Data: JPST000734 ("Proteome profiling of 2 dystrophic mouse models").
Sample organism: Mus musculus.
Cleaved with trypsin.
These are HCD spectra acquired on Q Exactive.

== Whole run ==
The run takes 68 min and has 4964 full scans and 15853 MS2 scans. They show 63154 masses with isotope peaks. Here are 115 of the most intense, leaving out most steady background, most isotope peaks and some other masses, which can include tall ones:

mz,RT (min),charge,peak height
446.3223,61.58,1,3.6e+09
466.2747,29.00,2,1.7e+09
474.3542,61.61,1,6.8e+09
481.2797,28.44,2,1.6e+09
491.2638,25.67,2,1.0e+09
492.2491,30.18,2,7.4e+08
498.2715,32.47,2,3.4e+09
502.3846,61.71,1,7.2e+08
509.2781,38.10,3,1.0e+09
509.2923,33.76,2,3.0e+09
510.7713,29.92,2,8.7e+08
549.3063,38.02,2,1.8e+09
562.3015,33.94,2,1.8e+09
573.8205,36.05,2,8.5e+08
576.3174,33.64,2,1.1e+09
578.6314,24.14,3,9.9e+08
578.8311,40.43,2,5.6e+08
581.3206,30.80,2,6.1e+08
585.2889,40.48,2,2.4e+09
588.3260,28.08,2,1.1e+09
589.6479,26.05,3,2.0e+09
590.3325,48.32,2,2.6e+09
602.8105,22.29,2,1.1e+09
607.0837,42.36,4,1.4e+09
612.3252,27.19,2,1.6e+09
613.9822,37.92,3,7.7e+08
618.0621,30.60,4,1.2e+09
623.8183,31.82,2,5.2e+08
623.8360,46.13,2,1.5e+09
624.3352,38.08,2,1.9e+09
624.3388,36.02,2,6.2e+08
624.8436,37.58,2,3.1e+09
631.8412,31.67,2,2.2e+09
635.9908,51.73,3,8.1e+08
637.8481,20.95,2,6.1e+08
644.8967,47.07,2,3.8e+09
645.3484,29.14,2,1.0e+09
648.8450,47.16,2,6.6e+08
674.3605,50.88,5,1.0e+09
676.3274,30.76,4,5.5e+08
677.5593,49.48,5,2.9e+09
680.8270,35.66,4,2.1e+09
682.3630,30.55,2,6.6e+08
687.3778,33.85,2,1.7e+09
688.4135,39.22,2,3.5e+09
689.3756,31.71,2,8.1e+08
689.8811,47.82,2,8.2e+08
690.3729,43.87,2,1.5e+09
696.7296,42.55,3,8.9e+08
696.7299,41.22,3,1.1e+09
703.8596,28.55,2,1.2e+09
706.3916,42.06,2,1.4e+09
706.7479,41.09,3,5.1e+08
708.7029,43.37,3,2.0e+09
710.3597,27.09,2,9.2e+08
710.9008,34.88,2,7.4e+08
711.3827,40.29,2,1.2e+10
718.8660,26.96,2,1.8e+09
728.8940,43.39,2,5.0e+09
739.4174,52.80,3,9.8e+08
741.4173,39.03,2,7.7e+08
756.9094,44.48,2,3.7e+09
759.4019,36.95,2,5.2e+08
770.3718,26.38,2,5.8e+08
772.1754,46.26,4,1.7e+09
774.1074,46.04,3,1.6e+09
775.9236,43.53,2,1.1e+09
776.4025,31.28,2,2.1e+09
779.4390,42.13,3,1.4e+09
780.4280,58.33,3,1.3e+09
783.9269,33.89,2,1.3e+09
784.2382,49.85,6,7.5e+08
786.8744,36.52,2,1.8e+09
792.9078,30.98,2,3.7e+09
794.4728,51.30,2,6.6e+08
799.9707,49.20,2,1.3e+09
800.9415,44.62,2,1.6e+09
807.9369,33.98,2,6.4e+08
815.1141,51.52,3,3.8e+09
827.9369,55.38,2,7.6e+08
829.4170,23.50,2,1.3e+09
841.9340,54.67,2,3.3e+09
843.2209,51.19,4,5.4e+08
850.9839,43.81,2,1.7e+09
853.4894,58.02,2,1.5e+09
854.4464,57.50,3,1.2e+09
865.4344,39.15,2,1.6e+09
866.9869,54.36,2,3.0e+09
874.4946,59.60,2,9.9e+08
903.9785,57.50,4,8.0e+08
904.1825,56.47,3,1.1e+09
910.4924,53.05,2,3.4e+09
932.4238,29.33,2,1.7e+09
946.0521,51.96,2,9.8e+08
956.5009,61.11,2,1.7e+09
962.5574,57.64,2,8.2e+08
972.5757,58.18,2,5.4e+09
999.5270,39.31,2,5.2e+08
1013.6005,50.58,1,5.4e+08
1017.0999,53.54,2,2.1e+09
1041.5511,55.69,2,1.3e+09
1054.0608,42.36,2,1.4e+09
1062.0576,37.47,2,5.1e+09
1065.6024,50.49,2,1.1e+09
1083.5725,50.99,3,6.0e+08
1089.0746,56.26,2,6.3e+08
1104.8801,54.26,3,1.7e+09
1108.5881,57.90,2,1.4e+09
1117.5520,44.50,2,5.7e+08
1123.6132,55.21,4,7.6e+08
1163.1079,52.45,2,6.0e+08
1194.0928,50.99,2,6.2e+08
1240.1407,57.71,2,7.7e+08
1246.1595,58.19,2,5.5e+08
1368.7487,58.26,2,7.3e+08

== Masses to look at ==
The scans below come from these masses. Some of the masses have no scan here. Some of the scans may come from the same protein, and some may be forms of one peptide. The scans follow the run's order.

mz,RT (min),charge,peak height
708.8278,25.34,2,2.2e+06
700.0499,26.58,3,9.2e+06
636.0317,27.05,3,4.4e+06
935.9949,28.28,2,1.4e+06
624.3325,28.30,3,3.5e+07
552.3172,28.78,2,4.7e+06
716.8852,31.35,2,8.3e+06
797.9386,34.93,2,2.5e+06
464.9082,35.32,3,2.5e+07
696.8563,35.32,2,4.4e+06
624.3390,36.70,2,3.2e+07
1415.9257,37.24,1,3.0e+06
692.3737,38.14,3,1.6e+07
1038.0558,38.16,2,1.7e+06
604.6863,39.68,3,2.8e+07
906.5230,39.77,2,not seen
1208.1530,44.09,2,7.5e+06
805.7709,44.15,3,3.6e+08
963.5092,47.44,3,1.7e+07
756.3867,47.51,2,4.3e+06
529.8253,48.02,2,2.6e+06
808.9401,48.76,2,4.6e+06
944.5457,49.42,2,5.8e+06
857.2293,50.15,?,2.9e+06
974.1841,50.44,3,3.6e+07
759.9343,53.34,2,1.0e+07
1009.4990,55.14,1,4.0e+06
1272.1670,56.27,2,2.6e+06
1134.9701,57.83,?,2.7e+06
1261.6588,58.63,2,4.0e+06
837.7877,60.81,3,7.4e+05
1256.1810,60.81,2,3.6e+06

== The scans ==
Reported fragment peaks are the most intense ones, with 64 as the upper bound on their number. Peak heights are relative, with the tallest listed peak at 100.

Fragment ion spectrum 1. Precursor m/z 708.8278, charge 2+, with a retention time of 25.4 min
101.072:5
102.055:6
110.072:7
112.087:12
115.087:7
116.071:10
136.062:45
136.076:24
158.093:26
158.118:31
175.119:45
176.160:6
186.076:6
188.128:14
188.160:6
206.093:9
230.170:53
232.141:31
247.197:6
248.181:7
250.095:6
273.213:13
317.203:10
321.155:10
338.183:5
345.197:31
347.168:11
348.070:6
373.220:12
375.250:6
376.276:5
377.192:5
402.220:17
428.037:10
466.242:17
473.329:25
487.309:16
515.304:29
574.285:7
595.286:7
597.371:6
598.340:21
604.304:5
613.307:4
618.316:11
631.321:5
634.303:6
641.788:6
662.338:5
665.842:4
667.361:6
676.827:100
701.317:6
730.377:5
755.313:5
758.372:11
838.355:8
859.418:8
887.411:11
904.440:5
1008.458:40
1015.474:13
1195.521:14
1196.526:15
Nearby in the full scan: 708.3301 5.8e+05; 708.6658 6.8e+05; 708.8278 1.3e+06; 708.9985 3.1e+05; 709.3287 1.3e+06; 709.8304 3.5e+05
Proposed peptide: [+229.1629]-DGLM[+15.9949]C[+57.0215]EQYR (firm)
Ion assignments:
- 175.119: y1
- 338.183: y2
- 466.242: y3
- 595.286: y4
- 755.313: y5
- 345.197: b1
- 402.220: b2
- 515.304: b3
- 662.338: b4
- 158.093: y1-NH3
- 321.155: y2-NH3
- 838.355: y6-CH4SO
- 1008.458: y8-CH4SO
- 598.340: b4-CH4SO
- 758.372: b5-CH4SO
- 887.411: b6-CH4SO
- 1015.474: b7-CH4SO
- 317.203: a1
- 487.309: a3
- 676.827: precursor-CH4SO 2+
- 101.072: imm Q
- 102.055: imm E
- 112.087: imm R-NH3
- 136.076: imm Y
- 230.170: tag ion

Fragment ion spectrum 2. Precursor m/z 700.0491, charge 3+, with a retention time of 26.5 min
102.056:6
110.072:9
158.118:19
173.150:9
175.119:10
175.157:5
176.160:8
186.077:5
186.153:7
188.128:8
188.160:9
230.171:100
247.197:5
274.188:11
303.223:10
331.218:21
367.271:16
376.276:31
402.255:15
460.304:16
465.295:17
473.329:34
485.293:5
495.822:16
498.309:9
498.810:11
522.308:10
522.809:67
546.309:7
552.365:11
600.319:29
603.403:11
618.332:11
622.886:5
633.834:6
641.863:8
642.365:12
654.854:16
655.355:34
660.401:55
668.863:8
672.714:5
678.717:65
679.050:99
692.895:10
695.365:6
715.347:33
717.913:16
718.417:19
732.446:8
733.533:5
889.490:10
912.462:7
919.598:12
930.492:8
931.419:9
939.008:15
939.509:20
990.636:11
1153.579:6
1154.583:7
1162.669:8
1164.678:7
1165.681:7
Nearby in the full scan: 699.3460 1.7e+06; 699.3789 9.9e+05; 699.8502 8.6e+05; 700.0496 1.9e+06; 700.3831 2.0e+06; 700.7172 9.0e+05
Proposed peptide: [+229.1629]-TAM[+15.9949]DN[+0.9840]SEIAGEK[+229.1629]K[+229.1629] (firm)
Ion assignments:
- 376.276: y1
- 733.533: y2
- 367.271: y2 2+
- 919.598: y4
- 460.304: y4 2+
- 990.636: y5
- 495.822: y5 2+
- 552.365: y6 2+
- 660.401: y8 2+
- 717.913: y9 2+
- 331.218: b1
- 402.255: b2
- 485.293: b3-CH4SO
- 600.319: b4-CH4SO
- 715.347: b5-CH4SO
- 931.419: b7-CH4SO
- 303.223: a1
- 678.717: precursor-CH4SO 3+
- 102.056: imm E
- 230.171: tag ion
- 679.050: precursor-CH4SO 3+ 13C
- 718.417: y9 2+ 13C

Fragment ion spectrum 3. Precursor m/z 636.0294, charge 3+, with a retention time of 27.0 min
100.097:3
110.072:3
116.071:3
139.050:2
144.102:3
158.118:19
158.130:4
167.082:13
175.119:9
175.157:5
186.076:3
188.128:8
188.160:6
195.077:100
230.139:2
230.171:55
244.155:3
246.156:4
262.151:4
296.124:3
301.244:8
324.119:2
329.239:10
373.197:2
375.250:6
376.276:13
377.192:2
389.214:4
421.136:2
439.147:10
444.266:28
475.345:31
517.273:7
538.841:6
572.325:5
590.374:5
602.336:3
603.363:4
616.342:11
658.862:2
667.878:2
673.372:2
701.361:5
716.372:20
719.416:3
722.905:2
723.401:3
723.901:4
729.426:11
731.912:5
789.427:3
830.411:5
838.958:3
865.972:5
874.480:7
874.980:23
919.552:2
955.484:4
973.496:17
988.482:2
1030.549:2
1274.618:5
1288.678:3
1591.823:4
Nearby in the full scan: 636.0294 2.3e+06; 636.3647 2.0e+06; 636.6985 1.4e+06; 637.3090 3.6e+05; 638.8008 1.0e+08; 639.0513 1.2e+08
Proposed peptide: [+229.1629]-VDQEEK[+229.1629]EDVK[+229.1629] (firm)
Ion assignments:
- 376.276: y1
- 475.345: y2
- 590.374: y3
- 719.416: y4
- 538.841: y5 2+
- 603.363: y6 2+
- 667.878: y7 2+
- 731.912: y8 2+
- 789.427: y9 2+
- 329.239: b1
- 444.266: b2
- 572.325: b3
- 701.361: b4
- 830.411: b5
- 658.862: b7 2+
- 716.372: b8 2+
- 722.905: y8-H2O 2+
- 723.401: y8-NH3 2+
- 301.244: a1
- 673.372: a4
- 602.336: int(K[+229.1629]ED)
- 230.171: tag ion
- 723.901: y8-NH3 2+ 13C

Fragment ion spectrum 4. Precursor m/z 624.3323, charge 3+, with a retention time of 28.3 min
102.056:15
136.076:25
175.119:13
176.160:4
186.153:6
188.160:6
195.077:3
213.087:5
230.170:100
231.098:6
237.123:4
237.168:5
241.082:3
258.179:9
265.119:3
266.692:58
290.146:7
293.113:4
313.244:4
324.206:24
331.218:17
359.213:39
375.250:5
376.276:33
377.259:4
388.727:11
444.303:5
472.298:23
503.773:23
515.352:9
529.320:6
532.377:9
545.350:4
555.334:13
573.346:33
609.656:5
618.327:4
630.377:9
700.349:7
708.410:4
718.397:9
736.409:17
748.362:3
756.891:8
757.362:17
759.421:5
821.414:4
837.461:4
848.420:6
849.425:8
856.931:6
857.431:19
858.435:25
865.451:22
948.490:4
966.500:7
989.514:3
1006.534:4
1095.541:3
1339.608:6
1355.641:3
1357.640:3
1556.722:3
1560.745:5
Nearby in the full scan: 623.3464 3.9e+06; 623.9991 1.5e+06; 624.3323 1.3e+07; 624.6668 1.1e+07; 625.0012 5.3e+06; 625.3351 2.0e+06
Proposed peptide: [+229.1629]-ELTYQ[+0.9840]TEEDRK[+229.1629] (firm)
Ion assignments:
- 376.276: y1
- 532.377: y2
- 266.692: y2 2+
- 324.206: y3 2+
- 388.727: y4 2+
- 1006.534: y6
- 503.773: y6 2+
- 700.349: y9 2+
- 756.891: y10 2+
- 359.213: b1
- 472.298: b2
- 573.346: b3
- 736.409: b4
- 865.451: b5
- 966.500: b6
- 1095.541: b7
- 1339.608: b9
- 748.362: b10 2+
- 515.352: y2-NH3
- 258.179: y2-NH3 2+
- 630.377: y3-NH3
- 759.421: y4-NH3
- 989.514: y6-NH3
- 555.334: b3-H2O
- 718.397: b4-H2O
- 848.420: b5-NH3
- 948.490: b6-H2O
- 331.218: a1
- 444.303: a2
- 545.350: a3
- 708.410: a4
- 837.461: a5
- 618.327: precursor-H2O 3+
- 213.087: int(Q[+0.9840]T-H2O)
- 231.098: int(Q[+0.9840]T)
- 237.123: int(TY-CO)
- 265.119: int(TY)
- 293.113: int(YQ[+0.9840])
- 102.056: imm E
- 136.076: imm Y
- 230.170: tag ion

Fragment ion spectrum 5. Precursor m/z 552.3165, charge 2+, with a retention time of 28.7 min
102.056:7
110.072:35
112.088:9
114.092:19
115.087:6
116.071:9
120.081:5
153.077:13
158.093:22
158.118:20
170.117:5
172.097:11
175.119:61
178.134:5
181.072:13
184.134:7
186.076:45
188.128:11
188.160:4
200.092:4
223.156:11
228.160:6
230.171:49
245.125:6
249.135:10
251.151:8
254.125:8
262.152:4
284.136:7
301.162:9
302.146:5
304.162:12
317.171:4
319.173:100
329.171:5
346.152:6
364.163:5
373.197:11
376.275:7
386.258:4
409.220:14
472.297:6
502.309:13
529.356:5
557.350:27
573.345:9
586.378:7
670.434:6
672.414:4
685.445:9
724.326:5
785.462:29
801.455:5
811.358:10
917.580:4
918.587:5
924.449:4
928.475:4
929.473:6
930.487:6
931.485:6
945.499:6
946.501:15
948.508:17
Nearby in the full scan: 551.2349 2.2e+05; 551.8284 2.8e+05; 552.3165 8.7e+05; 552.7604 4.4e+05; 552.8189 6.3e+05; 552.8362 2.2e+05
Proposed peptide: [+229.1629]-VK[+100.0160]LDGSR (good)
Ion assignments:
- 175.119: y1
- 262.152: y2
- 319.173: y3
- 557.350: b2
- 670.434: b3
- 785.462: b4
- 158.093: y1-NH3
- 245.125: y2-NH3
- 301.162: y3-H2O
- 302.146: y3-NH3
- 529.356: a2
- 112.088: imm R-NH3
- 230.171: tag ion

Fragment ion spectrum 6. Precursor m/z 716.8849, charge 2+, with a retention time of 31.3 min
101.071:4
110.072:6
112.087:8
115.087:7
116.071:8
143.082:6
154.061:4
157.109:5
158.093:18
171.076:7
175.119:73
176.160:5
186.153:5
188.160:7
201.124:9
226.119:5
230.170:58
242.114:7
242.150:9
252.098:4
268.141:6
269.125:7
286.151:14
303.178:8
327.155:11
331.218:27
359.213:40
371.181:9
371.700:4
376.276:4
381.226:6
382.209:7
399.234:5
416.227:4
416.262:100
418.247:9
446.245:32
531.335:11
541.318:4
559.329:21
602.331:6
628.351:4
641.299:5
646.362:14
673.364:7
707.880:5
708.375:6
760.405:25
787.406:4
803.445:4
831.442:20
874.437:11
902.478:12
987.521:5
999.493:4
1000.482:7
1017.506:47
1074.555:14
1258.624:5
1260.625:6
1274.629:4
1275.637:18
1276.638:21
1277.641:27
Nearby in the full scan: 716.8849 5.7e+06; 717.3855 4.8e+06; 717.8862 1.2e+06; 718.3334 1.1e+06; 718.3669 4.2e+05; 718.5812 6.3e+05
Proposed peptide: [+229.1629]-ESLSNAADLQR (firm)
Ion assignments:
- 175.119: y1
- 303.178: y2
- 416.262: y3
- 602.331: y5
- 673.364: y6
- 787.406: y7
- 874.437: y8
- 987.521: y9
- 1074.555: y10
- 359.213: b1
- 446.245: b2
- 559.329: b3
- 646.362: b4
- 760.405: b5
- 831.442: b6
- 902.478: b7
- 1017.506: b8
- 157.109: y1-H2O
- 158.093: y1-NH3
- 286.151: y2-NH3
- 399.234: y3-NH3
- 541.318: b3-H2O
- 628.351: b4-H2O
- 999.493: b8-H2O
- 1000.482: b8-NH3
- 331.218: a1
- 418.247: a2
- 531.335: a3
- 803.445: a6
- 707.880: precursor-H2O 2+
- 708.375: precursor-NH3 2+
- 115.087: int(AA-CO)
- 143.082: int(AA)
- 201.124: int(SL)
- 242.150: int(LQ)
- 101.071: imm Q
- 112.087: imm R-NH3
- 230.170: tag ion

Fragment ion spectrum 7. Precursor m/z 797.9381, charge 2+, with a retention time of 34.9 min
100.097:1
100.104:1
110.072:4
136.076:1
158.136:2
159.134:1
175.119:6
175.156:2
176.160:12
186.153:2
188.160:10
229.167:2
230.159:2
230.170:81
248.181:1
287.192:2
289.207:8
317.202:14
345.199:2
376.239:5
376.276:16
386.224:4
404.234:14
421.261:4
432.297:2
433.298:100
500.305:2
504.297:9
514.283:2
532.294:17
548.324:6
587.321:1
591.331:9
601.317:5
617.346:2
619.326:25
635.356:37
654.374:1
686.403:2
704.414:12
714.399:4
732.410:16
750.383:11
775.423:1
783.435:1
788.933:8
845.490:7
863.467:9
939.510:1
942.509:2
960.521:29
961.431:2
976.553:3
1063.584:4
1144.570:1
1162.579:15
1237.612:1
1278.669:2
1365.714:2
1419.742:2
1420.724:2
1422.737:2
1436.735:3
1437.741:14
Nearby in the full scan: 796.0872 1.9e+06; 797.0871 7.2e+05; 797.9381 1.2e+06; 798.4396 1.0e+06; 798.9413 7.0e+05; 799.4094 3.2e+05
Proposed peptide: [+229.1629]-SSQSLLDSDGK[+229.1629] (firm)
Ion assignments:
- 376.276: y1
- 433.298: y2
- 548.324: y3
- 635.356: y4
- 750.383: y5
- 863.467: y6
- 976.553: y7
- 1063.584: y8
- 1278.669: y10
- 317.202: b1
- 404.234: b2
- 532.294: b3
- 619.326: b4
- 732.410: b5
- 845.490: b6
- 960.521: b7
- 1162.579: b9
- 617.346: y4-H2O
- 587.321: y9-H2O 2+
- 386.224: b2-H2O
- 514.283: b3-H2O
- 601.317: b4-H2O
- 714.399: b5-H2O
- 942.509: b7-H2O
- 1144.570: b9-H2O
- 289.207: a1
- 376.239: a2
- 504.297: a3
- 591.331: a4
- 704.414: a5
- 788.933: precursor-H2O 2+
- 230.170: tag ion

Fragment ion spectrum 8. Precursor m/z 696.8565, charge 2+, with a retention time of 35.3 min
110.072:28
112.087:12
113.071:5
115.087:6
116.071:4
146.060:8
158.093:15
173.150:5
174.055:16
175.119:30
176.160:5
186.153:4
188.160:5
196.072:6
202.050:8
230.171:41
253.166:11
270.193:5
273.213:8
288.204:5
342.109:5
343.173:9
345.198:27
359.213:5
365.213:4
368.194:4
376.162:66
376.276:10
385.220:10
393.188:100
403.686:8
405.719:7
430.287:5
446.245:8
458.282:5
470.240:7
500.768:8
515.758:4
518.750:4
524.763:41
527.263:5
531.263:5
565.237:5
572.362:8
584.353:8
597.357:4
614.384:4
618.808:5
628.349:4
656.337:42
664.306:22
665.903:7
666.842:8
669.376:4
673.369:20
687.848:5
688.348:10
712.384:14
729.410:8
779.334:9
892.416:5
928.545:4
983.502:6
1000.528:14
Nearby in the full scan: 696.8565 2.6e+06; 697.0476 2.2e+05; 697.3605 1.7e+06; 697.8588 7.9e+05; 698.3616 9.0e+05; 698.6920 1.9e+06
Proposed peptide: [+229.1629]-DLRDVGDW[+31.9898]R (good)
Ion assignments:
- 175.119: y1
- 393.188: y2
- 565.237: y4
- 664.306: y5
- 779.334: y6
- 524.763: y8 2+
- 345.198: b1
- 458.282: b2
- 614.384: b3
- 729.410: b4
- 365.213: b4 2+
- 1000.528: b7
- 500.768: b7 2+
- 158.093: y1-NH3
- 376.162: y2-NH3
- 515.758: y8-H2O 2+
- 597.357: b3-NH3
- 712.384: b4-NH3
- 983.502: b7-NH3
- 430.287: a2
- 687.848: precursor-H2O 2+
- 688.348: precursor-NH3 2+
- 270.193: int(LR)
- 385.220: int(LRD)
- 112.087: imm R-NH3
- 230.171: tag ion

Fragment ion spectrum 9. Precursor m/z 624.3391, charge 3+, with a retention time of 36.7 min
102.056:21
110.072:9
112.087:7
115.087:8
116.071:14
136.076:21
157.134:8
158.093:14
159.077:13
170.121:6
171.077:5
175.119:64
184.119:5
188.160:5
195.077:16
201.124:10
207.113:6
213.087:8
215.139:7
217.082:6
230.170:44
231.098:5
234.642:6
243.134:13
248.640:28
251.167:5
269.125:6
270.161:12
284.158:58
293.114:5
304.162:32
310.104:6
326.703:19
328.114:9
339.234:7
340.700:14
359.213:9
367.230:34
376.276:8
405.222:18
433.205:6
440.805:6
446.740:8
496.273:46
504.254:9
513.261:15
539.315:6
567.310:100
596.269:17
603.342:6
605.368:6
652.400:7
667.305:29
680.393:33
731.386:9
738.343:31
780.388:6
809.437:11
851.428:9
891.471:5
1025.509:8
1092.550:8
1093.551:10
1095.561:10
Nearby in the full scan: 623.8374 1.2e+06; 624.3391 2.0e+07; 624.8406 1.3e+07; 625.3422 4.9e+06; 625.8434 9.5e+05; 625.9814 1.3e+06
Proposed peptide: [+229.1629]-HEALEN[+0.9840]DFAVHK[+229.1629] picked at isotope +2 (fair)
Ion assignments:
- 376.276: y1
- 367.230: b1
- 184.119: b1 2+
- 496.273: b2
- 248.640: b2 2+
- 567.310: b3
- 284.158: b3 2+
- 680.393: b4
- 340.700: b4 2+
- 809.437: b5
- 405.222: b5 2+
- 339.234: a1
- 539.315: a3
- 652.400: a4
- 102.056: imm E
- 110.072: imm H
- 230.170: tag ion

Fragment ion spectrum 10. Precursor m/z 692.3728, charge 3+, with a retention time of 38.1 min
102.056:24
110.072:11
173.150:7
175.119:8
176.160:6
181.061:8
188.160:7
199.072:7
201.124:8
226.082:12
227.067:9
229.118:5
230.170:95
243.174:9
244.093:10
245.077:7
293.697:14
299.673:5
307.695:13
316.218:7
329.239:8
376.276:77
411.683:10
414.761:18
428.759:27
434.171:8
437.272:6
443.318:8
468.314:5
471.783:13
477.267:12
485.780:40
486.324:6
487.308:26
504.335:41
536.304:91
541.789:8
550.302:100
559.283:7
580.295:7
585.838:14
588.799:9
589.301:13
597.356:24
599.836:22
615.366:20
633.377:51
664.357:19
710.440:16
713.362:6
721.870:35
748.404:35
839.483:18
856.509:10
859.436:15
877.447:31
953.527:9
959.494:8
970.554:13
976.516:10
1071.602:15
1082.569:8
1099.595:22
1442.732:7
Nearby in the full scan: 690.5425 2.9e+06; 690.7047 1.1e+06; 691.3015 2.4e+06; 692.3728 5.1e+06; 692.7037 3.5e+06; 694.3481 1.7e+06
Proposed peptide: [+229.1629]-VRELENEVEN[+0.9840]EQK[+229.1629] (firm)
Ion assignments:
- 376.276: y1
- 504.335: y2
- 633.377: y3
- 748.404: y4
- 877.447: y5
- 976.516: y6
- 329.239: b1
- 243.174: b2 2+
- 307.695: b3 2+
- 856.509: b5
- 428.759: b5 2+
- 970.554: b6
- 485.780: b6 2+
- 1099.595: b7
- 550.302: b7 2+
- 599.836: b8 2+
- 664.357: b9 2+
- 1442.732: b10
- 721.870: b10 2+
- 486.324: y2-H2O
- 487.308: y2-NH3
- 615.366: y3-H2O
- 859.436: y5-H2O
- 959.494: y6-NH3
- 468.314: b2-NH3
- 597.356: b3-NH3
- 710.440: b4-NH3
- 839.483: b5-NH3
- 953.527: b6-NH3
- 477.267: b6-NH3 2+
- 1082.569: b7-NH3
- 541.789: b7-NH3 2+
- 713.362: b10-NH3 2+
- 1071.602: a7
- 201.124: int(EV-CO)
- 226.082: int(EN-H2O)
- 227.067: int(EN[+0.9840]-H2O)
- 229.118: int(EV)
- 244.093: int(EN)
- 245.077: int(EN[+0.9840])
- 102.056: imm E
- 230.170: tag ion

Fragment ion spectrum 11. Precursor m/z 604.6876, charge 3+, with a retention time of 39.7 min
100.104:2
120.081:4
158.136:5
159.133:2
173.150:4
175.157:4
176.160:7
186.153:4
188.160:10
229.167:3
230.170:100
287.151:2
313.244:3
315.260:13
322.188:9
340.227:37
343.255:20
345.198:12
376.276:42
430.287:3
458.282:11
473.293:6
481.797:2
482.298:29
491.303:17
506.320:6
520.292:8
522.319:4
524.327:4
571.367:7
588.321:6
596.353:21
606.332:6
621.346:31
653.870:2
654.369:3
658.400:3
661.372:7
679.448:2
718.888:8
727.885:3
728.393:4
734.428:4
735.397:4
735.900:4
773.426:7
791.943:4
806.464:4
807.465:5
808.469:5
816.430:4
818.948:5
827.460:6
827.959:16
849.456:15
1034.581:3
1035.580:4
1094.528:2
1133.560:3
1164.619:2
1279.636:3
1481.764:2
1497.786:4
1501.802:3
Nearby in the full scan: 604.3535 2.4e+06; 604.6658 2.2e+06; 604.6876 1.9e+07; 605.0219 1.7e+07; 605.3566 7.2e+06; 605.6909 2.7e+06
Proposed peptide: [+229.1629]-LYDLDK[+229.1629]DDK[+229.1629] (firm)
Ion assignments:
- 376.276: y1
- 491.303: y2
- 606.332: y3
- 482.298: y4 2+
- 596.353: y6 2+
- 653.870: y7 2+
- 735.397: y8 2+
- 343.255: b1
- 506.320: b2
- 621.346: b3
- 734.428: b4
- 849.456: b5
- 661.372: b7 2+
- 718.888: b8 2+
- 473.293: y2-H2O
- 588.321: y3-H2O
- 315.260: a1
- 230.170: tag ion
- 654.369: y7 2+ 13C
- 735.900: y8 2+ 13C
Probably mixed in: [+229.1629]-DIISDTSGDFRK[+229.1629] (3+), giving b2 458.282, b3 571.367, b4 658.400, y3 679.448, b5 773.426, b9 1133.560

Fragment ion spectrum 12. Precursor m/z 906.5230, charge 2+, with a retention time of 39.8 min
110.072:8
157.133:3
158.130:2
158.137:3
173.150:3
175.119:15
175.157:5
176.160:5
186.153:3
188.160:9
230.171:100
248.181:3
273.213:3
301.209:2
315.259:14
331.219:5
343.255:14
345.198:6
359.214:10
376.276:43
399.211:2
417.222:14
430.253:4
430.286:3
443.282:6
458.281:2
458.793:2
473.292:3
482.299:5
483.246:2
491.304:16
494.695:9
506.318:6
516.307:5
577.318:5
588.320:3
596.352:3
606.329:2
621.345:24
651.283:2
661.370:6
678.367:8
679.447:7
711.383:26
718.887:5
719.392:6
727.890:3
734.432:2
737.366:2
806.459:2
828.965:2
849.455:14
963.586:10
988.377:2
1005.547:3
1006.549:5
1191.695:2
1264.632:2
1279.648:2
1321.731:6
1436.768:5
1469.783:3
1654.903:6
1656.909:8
Same neutral mass as scan 11, in a different charge state and at about the same time. Shared peaks include that scan's b5, b7 2+, b8 2+, y1, y2, y3, y4 2+ and y6 2+.
Proposed peptide: [+229.1629]-LYDLDK[+229.1629]DDK[+229.1629] (firm)
Ion assignments:
- 376.276: y1
- 491.304: y2
- 606.329: y3
- 963.586: y4
- 482.299: y4 2+
- 1191.695: y6
- 596.352: y6 2+
- 1469.783: y8
- 343.255: b1
- 506.318: b2
- 621.345: b3
- 734.432: b4
- 849.455: b5
- 1321.731: b7
- 661.370: b7 2+
- 1436.768: b8
- 718.887: b8 2+
- 473.292: y2-H2O
- 588.320: y3-H2O
- 315.259: a1
- 230.171: tag ion
- 719.392: b8 2+ 13C

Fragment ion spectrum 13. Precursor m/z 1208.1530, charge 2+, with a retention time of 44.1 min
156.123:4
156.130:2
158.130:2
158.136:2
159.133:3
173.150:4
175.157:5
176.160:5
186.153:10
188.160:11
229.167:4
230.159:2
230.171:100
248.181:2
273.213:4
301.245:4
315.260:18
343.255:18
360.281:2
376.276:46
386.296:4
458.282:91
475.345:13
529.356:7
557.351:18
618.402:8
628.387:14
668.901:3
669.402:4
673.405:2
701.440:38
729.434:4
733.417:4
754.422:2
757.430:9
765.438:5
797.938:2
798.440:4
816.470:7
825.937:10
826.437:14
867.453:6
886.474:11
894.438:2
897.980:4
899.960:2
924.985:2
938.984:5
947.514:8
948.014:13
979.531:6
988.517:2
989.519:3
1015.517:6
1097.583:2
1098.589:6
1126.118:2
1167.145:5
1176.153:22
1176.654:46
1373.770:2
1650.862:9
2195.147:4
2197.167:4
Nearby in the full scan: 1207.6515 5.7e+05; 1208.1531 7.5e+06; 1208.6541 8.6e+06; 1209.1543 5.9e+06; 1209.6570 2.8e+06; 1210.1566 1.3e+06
Proposed peptide: [+229.1629]-IDVAEEEK[+229.1629]YDM[+15.9949]E[+14.0157]VK[+229.1629] (good)
Ion assignments:
- 376.276: y1
- 475.345: y2
- 618.402: y3
- 765.438: y4
- 343.255: b1
- 458.282: b2
- 557.351: b3
- 628.387: b4
- 757.430: b5
- 886.474: b6
- 1015.517: b7
- 1650.862: b10
- 825.937: b10 2+
- 701.440: y4-CH4SO
- 816.470: y5-CH4SO
- 979.531: y6-CH4SO
- 315.260: a1
- 529.356: a3
- 729.434: a5
- 1176.153: precursor-CH4SO 2+
- 230.171: tag ion
- 826.437: b10 2+ 13C
- 1176.654: precursor-CH4SO 2+ 13C

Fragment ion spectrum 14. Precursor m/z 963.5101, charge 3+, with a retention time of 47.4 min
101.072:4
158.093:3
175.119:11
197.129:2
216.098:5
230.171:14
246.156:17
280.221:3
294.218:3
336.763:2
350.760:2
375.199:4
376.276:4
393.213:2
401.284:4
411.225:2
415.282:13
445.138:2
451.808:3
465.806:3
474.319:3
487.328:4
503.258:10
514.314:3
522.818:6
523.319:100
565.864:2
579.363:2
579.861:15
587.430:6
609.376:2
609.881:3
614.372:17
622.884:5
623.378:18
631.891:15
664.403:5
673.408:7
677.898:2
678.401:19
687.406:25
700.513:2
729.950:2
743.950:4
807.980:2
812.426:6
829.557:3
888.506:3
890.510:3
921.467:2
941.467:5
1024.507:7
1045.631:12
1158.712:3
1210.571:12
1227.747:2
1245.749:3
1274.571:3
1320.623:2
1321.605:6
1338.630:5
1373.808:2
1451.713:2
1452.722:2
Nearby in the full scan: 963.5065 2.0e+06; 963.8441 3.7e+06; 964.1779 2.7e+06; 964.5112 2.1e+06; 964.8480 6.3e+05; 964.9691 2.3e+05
Proposed peptide: [+229.1629]-K[+229.1629]LETDISQIQGEM[+15.9949]ED[-18.0106]IVQEAR (good)
Ion assignments:
- 175.119: y1
- 246.156: y2
- 375.199: y3
- 503.258: y4
- 812.426: y7
- 941.467: y8
- 1274.571: y11
- 587.430: b1
- 294.218: b1 2+
- 700.513: b2
- 350.760: b2 2+
- 829.557: b3
- 415.282: b3 2+
- 465.806: b4 2+
- 1045.631: b5
- 523.319: b5 2+
- 1158.712: b6
- 579.861: b6 2+
- 1245.749: b7
- 623.378: b7 2+
- 1373.808: b8
- 687.406: b8 2+
- 743.950: b9 2+
- 807.980: b10 2+
- 158.093: y1-NH3
- 1024.507: y9-CH4SO
- 1210.571: y11-CH4SO
- 1338.630: y12-CH4SO
- 1451.713: y13-CH4SO
- 514.314: b5-H2O 2+
- 1227.747: b7-H2O
- 614.372: b7-H2O 2+
- 678.401: b8-H2O 2+
- 216.098: int(SQ)
- 101.072: imm Q
- 230.171: tag ion
- 1452.722: y13-CH4SO 13C

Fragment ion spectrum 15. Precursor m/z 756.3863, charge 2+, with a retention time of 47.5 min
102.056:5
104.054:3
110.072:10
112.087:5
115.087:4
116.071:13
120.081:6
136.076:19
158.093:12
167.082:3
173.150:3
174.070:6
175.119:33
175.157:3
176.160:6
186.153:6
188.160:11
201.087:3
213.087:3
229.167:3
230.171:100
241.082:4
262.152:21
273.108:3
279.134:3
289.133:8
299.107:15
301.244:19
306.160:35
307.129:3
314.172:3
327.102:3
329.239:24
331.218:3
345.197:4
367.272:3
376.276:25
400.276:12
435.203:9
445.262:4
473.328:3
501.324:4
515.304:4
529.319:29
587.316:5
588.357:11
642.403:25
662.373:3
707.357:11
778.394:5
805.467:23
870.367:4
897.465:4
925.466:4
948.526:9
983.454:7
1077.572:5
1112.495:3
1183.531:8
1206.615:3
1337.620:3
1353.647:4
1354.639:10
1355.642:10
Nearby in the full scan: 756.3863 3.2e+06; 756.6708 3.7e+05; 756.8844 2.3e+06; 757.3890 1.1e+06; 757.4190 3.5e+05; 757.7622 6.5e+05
Proposed peptide: [+229.1629]-VAELYE[+14.0157]EEMR (good)
Ion assignments:
- 175.119: y1
- 306.160: y2
- 435.203: y3
- 870.367: y6
- 983.454: y7
- 1112.495: y8
- 1183.531: y9
- 329.239: b1
- 400.276: b2
- 529.319: b3
- 642.403: b4
- 805.467: b5
- 948.526: b6
- 1077.572: b7
- 1206.615: b8
- 158.093: y1-NH3
- 289.133: y2-NH3
- 301.244: a1
- 501.324: a3
- 201.087: int(AE)
- 273.108: int(E[+14.0157]E)
- 279.134: int(YE[+14.0157]-CO)
- 307.129: int(YE[+14.0157])
- 314.172: int(AEL)
- 102.056: imm E
- 104.054: imm M
- 112.087: imm R-NH3
- 136.076: imm Y
- 230.171: tag ion

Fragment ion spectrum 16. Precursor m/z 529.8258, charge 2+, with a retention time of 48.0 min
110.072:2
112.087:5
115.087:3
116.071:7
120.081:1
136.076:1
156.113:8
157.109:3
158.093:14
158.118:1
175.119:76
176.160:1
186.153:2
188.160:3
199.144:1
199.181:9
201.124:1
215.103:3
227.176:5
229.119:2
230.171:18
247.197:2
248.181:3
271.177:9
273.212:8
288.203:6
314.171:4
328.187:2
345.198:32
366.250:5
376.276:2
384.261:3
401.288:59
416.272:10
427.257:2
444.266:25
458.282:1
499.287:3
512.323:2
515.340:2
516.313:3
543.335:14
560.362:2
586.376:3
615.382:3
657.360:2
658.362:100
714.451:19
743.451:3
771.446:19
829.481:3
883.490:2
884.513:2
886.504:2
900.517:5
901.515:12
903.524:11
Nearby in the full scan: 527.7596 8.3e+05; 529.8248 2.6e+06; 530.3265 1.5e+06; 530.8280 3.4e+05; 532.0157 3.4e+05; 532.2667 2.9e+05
Proposed peptide: [+229.1629]-DVVDLIR (good)
Ion assignments:
- 175.119: y1
- 288.203: y2
- 401.288: y3
- 516.313: y4
- 615.382: y5
- 714.451: y6
- 345.198: b1
- 444.266: b2
- 543.335: b3
- 658.362: b4
- 771.446: b5
- 157.109: y1-H2O
- 158.093: y1-NH3
- 271.177: y2-NH3
- 384.261: y3-NH3
- 499.287: y4-NH3
- 416.272: a2
- 515.340: a3
- 743.451: a5
- 199.144: int(VV)
- 199.181: int(LI-CO)
- 201.124: int(DL-CO)
- 215.103: int(VD)
- 227.176: int(LI)
- 229.119: int(DL)
- 314.171: int(VVD)
- 328.187: int(VDL)
- 427.257: int(VVDL)
- 112.087: imm R-NH3
- 230.171: tag ion

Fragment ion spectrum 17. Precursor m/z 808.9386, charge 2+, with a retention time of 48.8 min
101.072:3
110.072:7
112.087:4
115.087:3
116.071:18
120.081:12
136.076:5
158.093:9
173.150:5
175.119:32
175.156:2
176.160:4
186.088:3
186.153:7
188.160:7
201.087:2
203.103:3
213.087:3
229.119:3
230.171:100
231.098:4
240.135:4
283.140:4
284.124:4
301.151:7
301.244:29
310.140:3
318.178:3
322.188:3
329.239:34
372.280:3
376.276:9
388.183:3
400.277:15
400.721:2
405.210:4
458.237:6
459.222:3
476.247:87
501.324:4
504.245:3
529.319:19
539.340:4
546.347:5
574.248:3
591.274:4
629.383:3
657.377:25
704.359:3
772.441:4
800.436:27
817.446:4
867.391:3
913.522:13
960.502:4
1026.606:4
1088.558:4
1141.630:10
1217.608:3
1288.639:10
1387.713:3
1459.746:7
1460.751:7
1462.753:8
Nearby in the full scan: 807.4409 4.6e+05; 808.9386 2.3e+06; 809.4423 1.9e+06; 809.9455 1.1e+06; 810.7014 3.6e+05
Proposed peptide: [+229.1629]-VAEQE[+14.0157]LLDASE[+14.0157]R (good)
Ion assignments:
- 175.119: y1
- 318.178: y2
- 405.210: y3
- 476.247: y4
- 591.274: y5
- 704.359: y6
- 817.446: y7
- 960.502: y8
- 1088.558: y9
- 1217.608: y10
- 1288.639: y11
- 329.239: b1
- 400.277: b2
- 529.319: b3
- 657.377: b4
- 800.436: b5
- 913.522: b6
- 1026.606: b7
- 1141.630: b8
- 158.093: y1-NH3
- 301.151: y2-NH3
- 388.183: y3-NH3
- 458.237: y4-H2O
- 459.222: y4-NH3
- 574.248: y5-NH3
- 301.244: a1
- 372.280: a2
- 501.324: a3
- 629.383: a4
- 772.441: a5
- 201.087: int(AE)
- 203.103: int(SE[+14.0157]-CO)
- 213.087: int(SE[+14.0157]-H2O)
- 229.119: int(LD)
- 231.098: int(SE[+14.0157])
- 101.072: imm Q
- 112.087: imm R-NH3
- 230.171: tag ion

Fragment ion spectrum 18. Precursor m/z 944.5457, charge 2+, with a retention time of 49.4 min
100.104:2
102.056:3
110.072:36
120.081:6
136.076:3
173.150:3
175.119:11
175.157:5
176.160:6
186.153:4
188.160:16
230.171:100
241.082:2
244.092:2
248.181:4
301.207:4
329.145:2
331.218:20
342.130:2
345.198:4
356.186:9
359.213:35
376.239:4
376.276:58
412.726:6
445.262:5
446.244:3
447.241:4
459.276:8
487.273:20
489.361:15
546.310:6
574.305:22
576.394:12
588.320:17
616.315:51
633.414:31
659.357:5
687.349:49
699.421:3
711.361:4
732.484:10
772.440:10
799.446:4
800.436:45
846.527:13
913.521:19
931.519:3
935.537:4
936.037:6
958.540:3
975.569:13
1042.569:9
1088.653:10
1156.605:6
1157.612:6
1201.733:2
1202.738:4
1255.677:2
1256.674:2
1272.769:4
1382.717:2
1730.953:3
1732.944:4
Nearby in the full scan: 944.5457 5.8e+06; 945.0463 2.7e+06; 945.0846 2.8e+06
Proposed peptide: [+229.1629]-EQEAIIENVGSLK[+229.1629] (firm)
Ion assignments:
- 376.276: y1
- 489.361: y2
- 576.394: y3
- 633.414: y4
- 732.484: y5
- 846.527: y6
- 975.569: y7
- 1088.653: y8
- 1201.733: y9
- 1272.769: y10
- 359.213: b1
- 487.273: b2
- 616.315: b3
- 687.349: b4
- 800.436: b5
- 913.521: b6
- 1042.569: b7
- 1156.605: b8
- 1255.677: b9
- 958.540: y7-NH3
- 331.218: a1
- 459.276: a2
- 588.320: a3
- 659.357: a4
- 772.440: a5
- 935.537: precursor-H2O 2+
- 936.037: precursor-NH3 2+
- 244.092: int(EN)
- 329.145: int(QEA)
- 102.056: imm E
- 230.171: tag ion
- 1157.612: b8 13C
- 1256.674: b9 13C

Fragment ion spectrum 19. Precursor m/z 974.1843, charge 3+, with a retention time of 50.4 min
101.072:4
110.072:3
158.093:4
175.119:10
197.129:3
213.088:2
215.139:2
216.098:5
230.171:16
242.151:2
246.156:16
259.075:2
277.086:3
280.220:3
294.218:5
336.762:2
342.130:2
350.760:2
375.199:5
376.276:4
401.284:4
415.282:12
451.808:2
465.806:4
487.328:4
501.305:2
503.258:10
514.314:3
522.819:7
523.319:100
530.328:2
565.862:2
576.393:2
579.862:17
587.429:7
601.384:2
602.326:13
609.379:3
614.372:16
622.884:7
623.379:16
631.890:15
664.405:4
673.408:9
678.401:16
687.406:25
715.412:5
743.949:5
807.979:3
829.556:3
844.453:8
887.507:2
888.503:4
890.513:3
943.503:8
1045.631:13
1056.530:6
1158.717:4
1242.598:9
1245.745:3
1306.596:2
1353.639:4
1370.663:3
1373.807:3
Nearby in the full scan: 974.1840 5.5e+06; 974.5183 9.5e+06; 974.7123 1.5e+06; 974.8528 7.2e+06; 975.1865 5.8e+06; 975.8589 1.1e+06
Proposed peptide: none found

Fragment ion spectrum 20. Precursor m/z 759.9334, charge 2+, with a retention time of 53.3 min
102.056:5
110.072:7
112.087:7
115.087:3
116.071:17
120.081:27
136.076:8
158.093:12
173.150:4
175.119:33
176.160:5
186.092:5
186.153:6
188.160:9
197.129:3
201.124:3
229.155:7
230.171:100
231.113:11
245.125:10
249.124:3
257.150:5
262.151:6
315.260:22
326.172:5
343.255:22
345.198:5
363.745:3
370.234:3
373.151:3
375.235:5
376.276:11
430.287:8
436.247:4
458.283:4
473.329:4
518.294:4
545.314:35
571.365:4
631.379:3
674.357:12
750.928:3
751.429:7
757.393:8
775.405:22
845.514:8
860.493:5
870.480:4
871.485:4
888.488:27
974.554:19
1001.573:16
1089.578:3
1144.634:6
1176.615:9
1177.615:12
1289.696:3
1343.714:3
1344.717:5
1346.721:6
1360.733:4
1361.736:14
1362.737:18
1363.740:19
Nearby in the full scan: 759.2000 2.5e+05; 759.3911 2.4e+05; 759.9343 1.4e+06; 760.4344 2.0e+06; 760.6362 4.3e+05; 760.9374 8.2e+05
Proposed peptide: [+229.1629]-LSDETLLE[+14.0157]ISR (good)
Ion assignments:
- 175.119: y1
- 262.151: y2
- 375.235: y3
- 518.294: y4
- 631.379: y5
- 845.514: y7
- 974.554: y8
- 1089.578: y9
- 1176.615: y10
- 343.255: b1
- 430.287: b2
- 545.314: b3
- 674.357: b4
- 775.405: b5
- 888.488: b6
- 1001.573: b7
- 1144.634: b8
- 158.093: y1-NH3
- 245.125: y2-NH3
- 757.393: b5-H2O
- 870.480: b6-H2O
- 315.260: a1
- 860.493: a6
- 750.928: precursor-H2O 2+
- 201.124: int(IS)
- 229.155: int(LE[+14.0157]-CO)
- 257.150: int(LE[+14.0157])
- 370.234: int(LLE[+14.0157])
- 102.056: imm E
- 112.087: imm R-NH3
- 230.171: tag ion
- 871.485: b6-H2O 13C
- 1177.615: y10 13C

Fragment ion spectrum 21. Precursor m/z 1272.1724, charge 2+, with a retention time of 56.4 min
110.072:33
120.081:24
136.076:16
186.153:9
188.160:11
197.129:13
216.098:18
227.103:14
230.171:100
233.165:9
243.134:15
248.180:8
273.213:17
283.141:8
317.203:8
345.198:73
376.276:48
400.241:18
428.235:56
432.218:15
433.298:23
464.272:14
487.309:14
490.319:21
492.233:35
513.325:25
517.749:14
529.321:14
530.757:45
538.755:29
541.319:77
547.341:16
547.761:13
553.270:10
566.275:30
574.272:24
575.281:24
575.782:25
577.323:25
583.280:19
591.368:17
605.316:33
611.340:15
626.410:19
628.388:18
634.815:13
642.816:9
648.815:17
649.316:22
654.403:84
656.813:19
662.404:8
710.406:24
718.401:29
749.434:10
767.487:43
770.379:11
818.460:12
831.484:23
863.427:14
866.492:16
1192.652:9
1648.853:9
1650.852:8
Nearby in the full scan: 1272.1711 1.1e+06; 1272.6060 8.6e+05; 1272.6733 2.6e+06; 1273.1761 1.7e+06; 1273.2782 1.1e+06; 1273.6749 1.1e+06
Proposed peptide: [+229.1629]-DM[+15.9949]IILPEM[+15.9949]VGSMVGVYNGK[+229.1629] (fair); [+229.1629]-DM[+15.9949]IILPEMVGSM[+15.9949]VGVYNGK[+229.1629] (speculative)
Ion assignments, taking the likeliest candidate:
- 376.276: y1
- 433.298: y2
- 547.341: y3
- 710.406: y4
- 866.492: y6
- 345.198: b1
- 492.233: b2
- 605.316: b3
- 718.401: b4
- 831.484: b5
- 1648.853: y14-CH4SO
- 428.235: b2-CH4SO
- 541.319: b3-CH4SO
- 654.403: b4-CH4SO
- 767.487: b5-CH4SO
- 317.203: a1
- 577.323: a3
- 136.076: imm Y
- 230.171: tag ion

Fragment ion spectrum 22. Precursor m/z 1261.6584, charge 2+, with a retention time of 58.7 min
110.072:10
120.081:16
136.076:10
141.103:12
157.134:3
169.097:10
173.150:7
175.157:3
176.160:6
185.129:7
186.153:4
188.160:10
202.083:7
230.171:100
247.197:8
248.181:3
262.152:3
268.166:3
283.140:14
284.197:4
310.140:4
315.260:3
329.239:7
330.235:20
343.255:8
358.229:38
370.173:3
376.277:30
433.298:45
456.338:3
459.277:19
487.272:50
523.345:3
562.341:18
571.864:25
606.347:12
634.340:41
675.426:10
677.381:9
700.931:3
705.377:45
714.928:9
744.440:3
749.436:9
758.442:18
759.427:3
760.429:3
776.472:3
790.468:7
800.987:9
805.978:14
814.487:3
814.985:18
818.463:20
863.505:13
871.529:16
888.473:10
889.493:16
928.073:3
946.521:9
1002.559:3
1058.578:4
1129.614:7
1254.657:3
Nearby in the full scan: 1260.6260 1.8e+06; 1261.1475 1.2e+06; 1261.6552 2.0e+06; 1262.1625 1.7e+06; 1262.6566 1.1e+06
Proposed peptide: [+229.1629]-QEFALAGYEFC[+57.0215]ISTLEGK[+229.1629] picked at isotope +1 (firm)
Ion assignments:
- 376.277: y1
- 433.298: y2
- 562.341: y3
- 675.426: y4
- 776.472: y5
- 863.505: y6
- 358.229: b1
- 487.272: b2
- 634.340: b3
- 705.377: b4
- 818.463: b5
- 889.493: b6
- 946.521: b7
- 330.235: a1
- 459.277: a2
- 606.347: a3
- 677.381: a4
- 790.468: a5
- 157.134: int(AL-CO)
- 185.129: int(AL)
- 120.081: imm F
- 136.076: imm Y
- 230.171: tag ion

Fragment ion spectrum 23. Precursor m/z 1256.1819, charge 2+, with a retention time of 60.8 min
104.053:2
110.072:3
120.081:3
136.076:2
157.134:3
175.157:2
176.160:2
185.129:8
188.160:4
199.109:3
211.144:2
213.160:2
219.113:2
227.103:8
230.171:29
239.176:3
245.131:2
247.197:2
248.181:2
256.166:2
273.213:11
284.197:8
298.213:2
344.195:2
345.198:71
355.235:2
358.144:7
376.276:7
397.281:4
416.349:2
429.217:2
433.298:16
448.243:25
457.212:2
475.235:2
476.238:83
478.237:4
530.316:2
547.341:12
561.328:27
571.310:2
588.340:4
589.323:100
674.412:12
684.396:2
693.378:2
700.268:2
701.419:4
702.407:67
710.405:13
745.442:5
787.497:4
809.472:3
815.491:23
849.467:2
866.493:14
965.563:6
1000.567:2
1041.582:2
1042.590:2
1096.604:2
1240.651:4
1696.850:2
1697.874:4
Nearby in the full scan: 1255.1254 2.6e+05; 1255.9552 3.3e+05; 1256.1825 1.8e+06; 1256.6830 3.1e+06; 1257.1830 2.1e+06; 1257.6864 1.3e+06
Proposed peptide: [+229.1629]-DMIILPEMVGSMVGVYNGK[+229.1629] (firm)
Ion assignments:
- 376.276: y1
- 433.298: y2
- 547.341: y3
- 710.405: y4
- 809.472: y5
- 866.493: y6
- 965.563: y7
- 1096.604: y8
- 1240.651: y10
- 1696.850: y14
- 345.198: b1
- 476.238: b2
- 589.323: b3
- 702.407: b4
- 815.491: b5
- 1041.582: b7
- 530.316: y3-NH3
- 693.378: y4-NH3
- 849.467: y6-NH3
- 571.310: b3-H2O
- 684.396: b4-H2O
- 448.243: a2
- 561.328: a3
- 674.412: a4
- 787.497: a5
- 199.109: int(PE-CO)
- 211.144: int(LP)
- 227.103: int(PE)
- 245.131: int(MI)
- 256.166: int(VGV)
- 358.144: int(PEM)
- 457.212: int(PEMV)
- 104.053: imm M
- 136.076: imm Y
- 230.171: tag ion
- 1042.590: b7 13C

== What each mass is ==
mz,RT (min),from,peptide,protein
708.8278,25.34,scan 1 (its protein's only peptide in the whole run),[+229.1629]-DGLM[+15.9949]C[+57.0215]EQYR,Exoc3 (rests on one peptide)
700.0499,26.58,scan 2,[+229.1629]-TAM[+15.9949]DN[+0.9840]SEIAGEK[+229.1629]K[+229.1629],Immt
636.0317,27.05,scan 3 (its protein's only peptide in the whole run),[+229.1629]-VDQEEK[+229.1629]EDVK[+229.1629],Atp5pd (rests on one peptide)
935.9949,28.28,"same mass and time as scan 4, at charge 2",[+229.1629]-ELTYQ[+0.9840]TEEDRK[+229.1629],Myh4 (or a close relative)
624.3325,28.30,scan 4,[+229.1629]-ELTYQ[+0.9840]TEEDRK[+229.1629],Myh4 (or a close relative)
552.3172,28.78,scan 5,[+229.1629]-VK[+100.0160]LDGSR,Rps7
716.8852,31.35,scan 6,[+229.1629]-ESLSNAADLQR,Spta1
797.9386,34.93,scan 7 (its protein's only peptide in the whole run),[+229.1629]-SSQSLLDSDGK[+229.1629],Ig-like domain-containing protein (I6L998) (rests on one peptide)
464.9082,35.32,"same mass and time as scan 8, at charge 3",[+229.1629]-DLRDVGDW[+31.9898]R,Tnni2
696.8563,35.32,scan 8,[+229.1629]-DLRDVGDW[+31.9898]R,Tnni2
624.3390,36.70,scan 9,[+229.1629]-HEALEN[+0.9840]DFAVHK[+229.1629] picked at isotope +2 (uncertain),"Spta1, if the peptide is right"
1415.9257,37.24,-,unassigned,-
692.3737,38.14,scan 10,[+229.1629]-VRELENEVEN[+0.9840]EQK[+229.1629],Myh4
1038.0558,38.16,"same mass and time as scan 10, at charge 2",[+229.1629]-VRELENEVEN[+0.9840]EQK[+229.1629],Myh4
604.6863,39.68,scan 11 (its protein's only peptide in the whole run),[+229.1629]-LYDLDK[+229.1629]DDK[+229.1629],Chp1 (rests on one peptide)
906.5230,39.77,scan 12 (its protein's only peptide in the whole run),[+229.1629]-LYDLDK[+229.1629]DDK[+229.1629],Chp1 (rests on one peptide)
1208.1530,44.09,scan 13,[+229.1629]-IDVAEEEK[+229.1629]YDM[+15.9949]E[+14.0157]VK[+229.1629],Tnni2
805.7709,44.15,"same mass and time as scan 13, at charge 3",[+229.1629]-IDVAEEEK[+229.1629]YDM[+15.9949]E[+14.0157]VK[+229.1629],Tnni2
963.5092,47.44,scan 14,[+229.1629]-K[+229.1629]LETDISQIQGEM[+15.9949]ED[-18.0106]IVQEAR,Myh4 (or a close relative)
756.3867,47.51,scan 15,[+229.1629]-VAELYE[+14.0157]EEMR,Des
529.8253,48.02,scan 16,[+229.1629]-DVVDLIR,Hk2 (or a close relative)
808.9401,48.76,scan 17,[+229.1629]-VAEQE[+14.0157]LLDASE[+14.0157]R,Myh4
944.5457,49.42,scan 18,[+229.1629]-EQEAIIENVGSLK[+229.1629],Macf1
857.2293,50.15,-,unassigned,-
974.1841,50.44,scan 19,unassigned,-
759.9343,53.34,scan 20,[+229.1629]-LSDETLLE[+14.0157]ISR,Hk2
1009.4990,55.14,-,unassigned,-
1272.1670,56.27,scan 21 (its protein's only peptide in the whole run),[+229.1629]-DM[+15.9949]IILPEM[+15.9949]VGSMVGVYNGK[+229.1629] (site uncertain),Rps15 (rests on one peptide)
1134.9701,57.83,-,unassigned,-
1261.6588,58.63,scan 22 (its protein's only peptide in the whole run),[+229.1629]-QEFALAGYEFC[+57.0215]ISTLEGK[+229.1629] picked at isotope +1,Ttc19 (rests on one peptide)
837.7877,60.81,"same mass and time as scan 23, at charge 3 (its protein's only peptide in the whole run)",[+229.1629]-DMIILPEMVGSMVGVYNGK[+229.1629],Rps15 (rests on one peptide)
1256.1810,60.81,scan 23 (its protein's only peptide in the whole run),[+229.1629]-DMIILPEMVGSMVGVYNGK[+229.1629],Rps15 (rests on one peptide)

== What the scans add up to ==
- Scans 4, 10, 14 and 17: 4 peptides of Myosin-4 (Myh4, Q5SX39). These scans cover residues 1705-1716, 1733-1753, 1823-1835 and 1853-1863 of its 1939 residues. 2 of the peptides could also come from a close relative.
- Scans 8 and 13: 2 peptides of Troponin I, fast skeletal muscle (Tnni2, P13412). These scans cover residues 72-85 and 154-162 of its 182 residues.
- Scans 16 and 20: 2 peptides of Hexokinase-2 (Hk2, O08528). These scans cover residues 31-41 and 184-190 of its 917 residues. 1 of the peptides could also come from a close relative.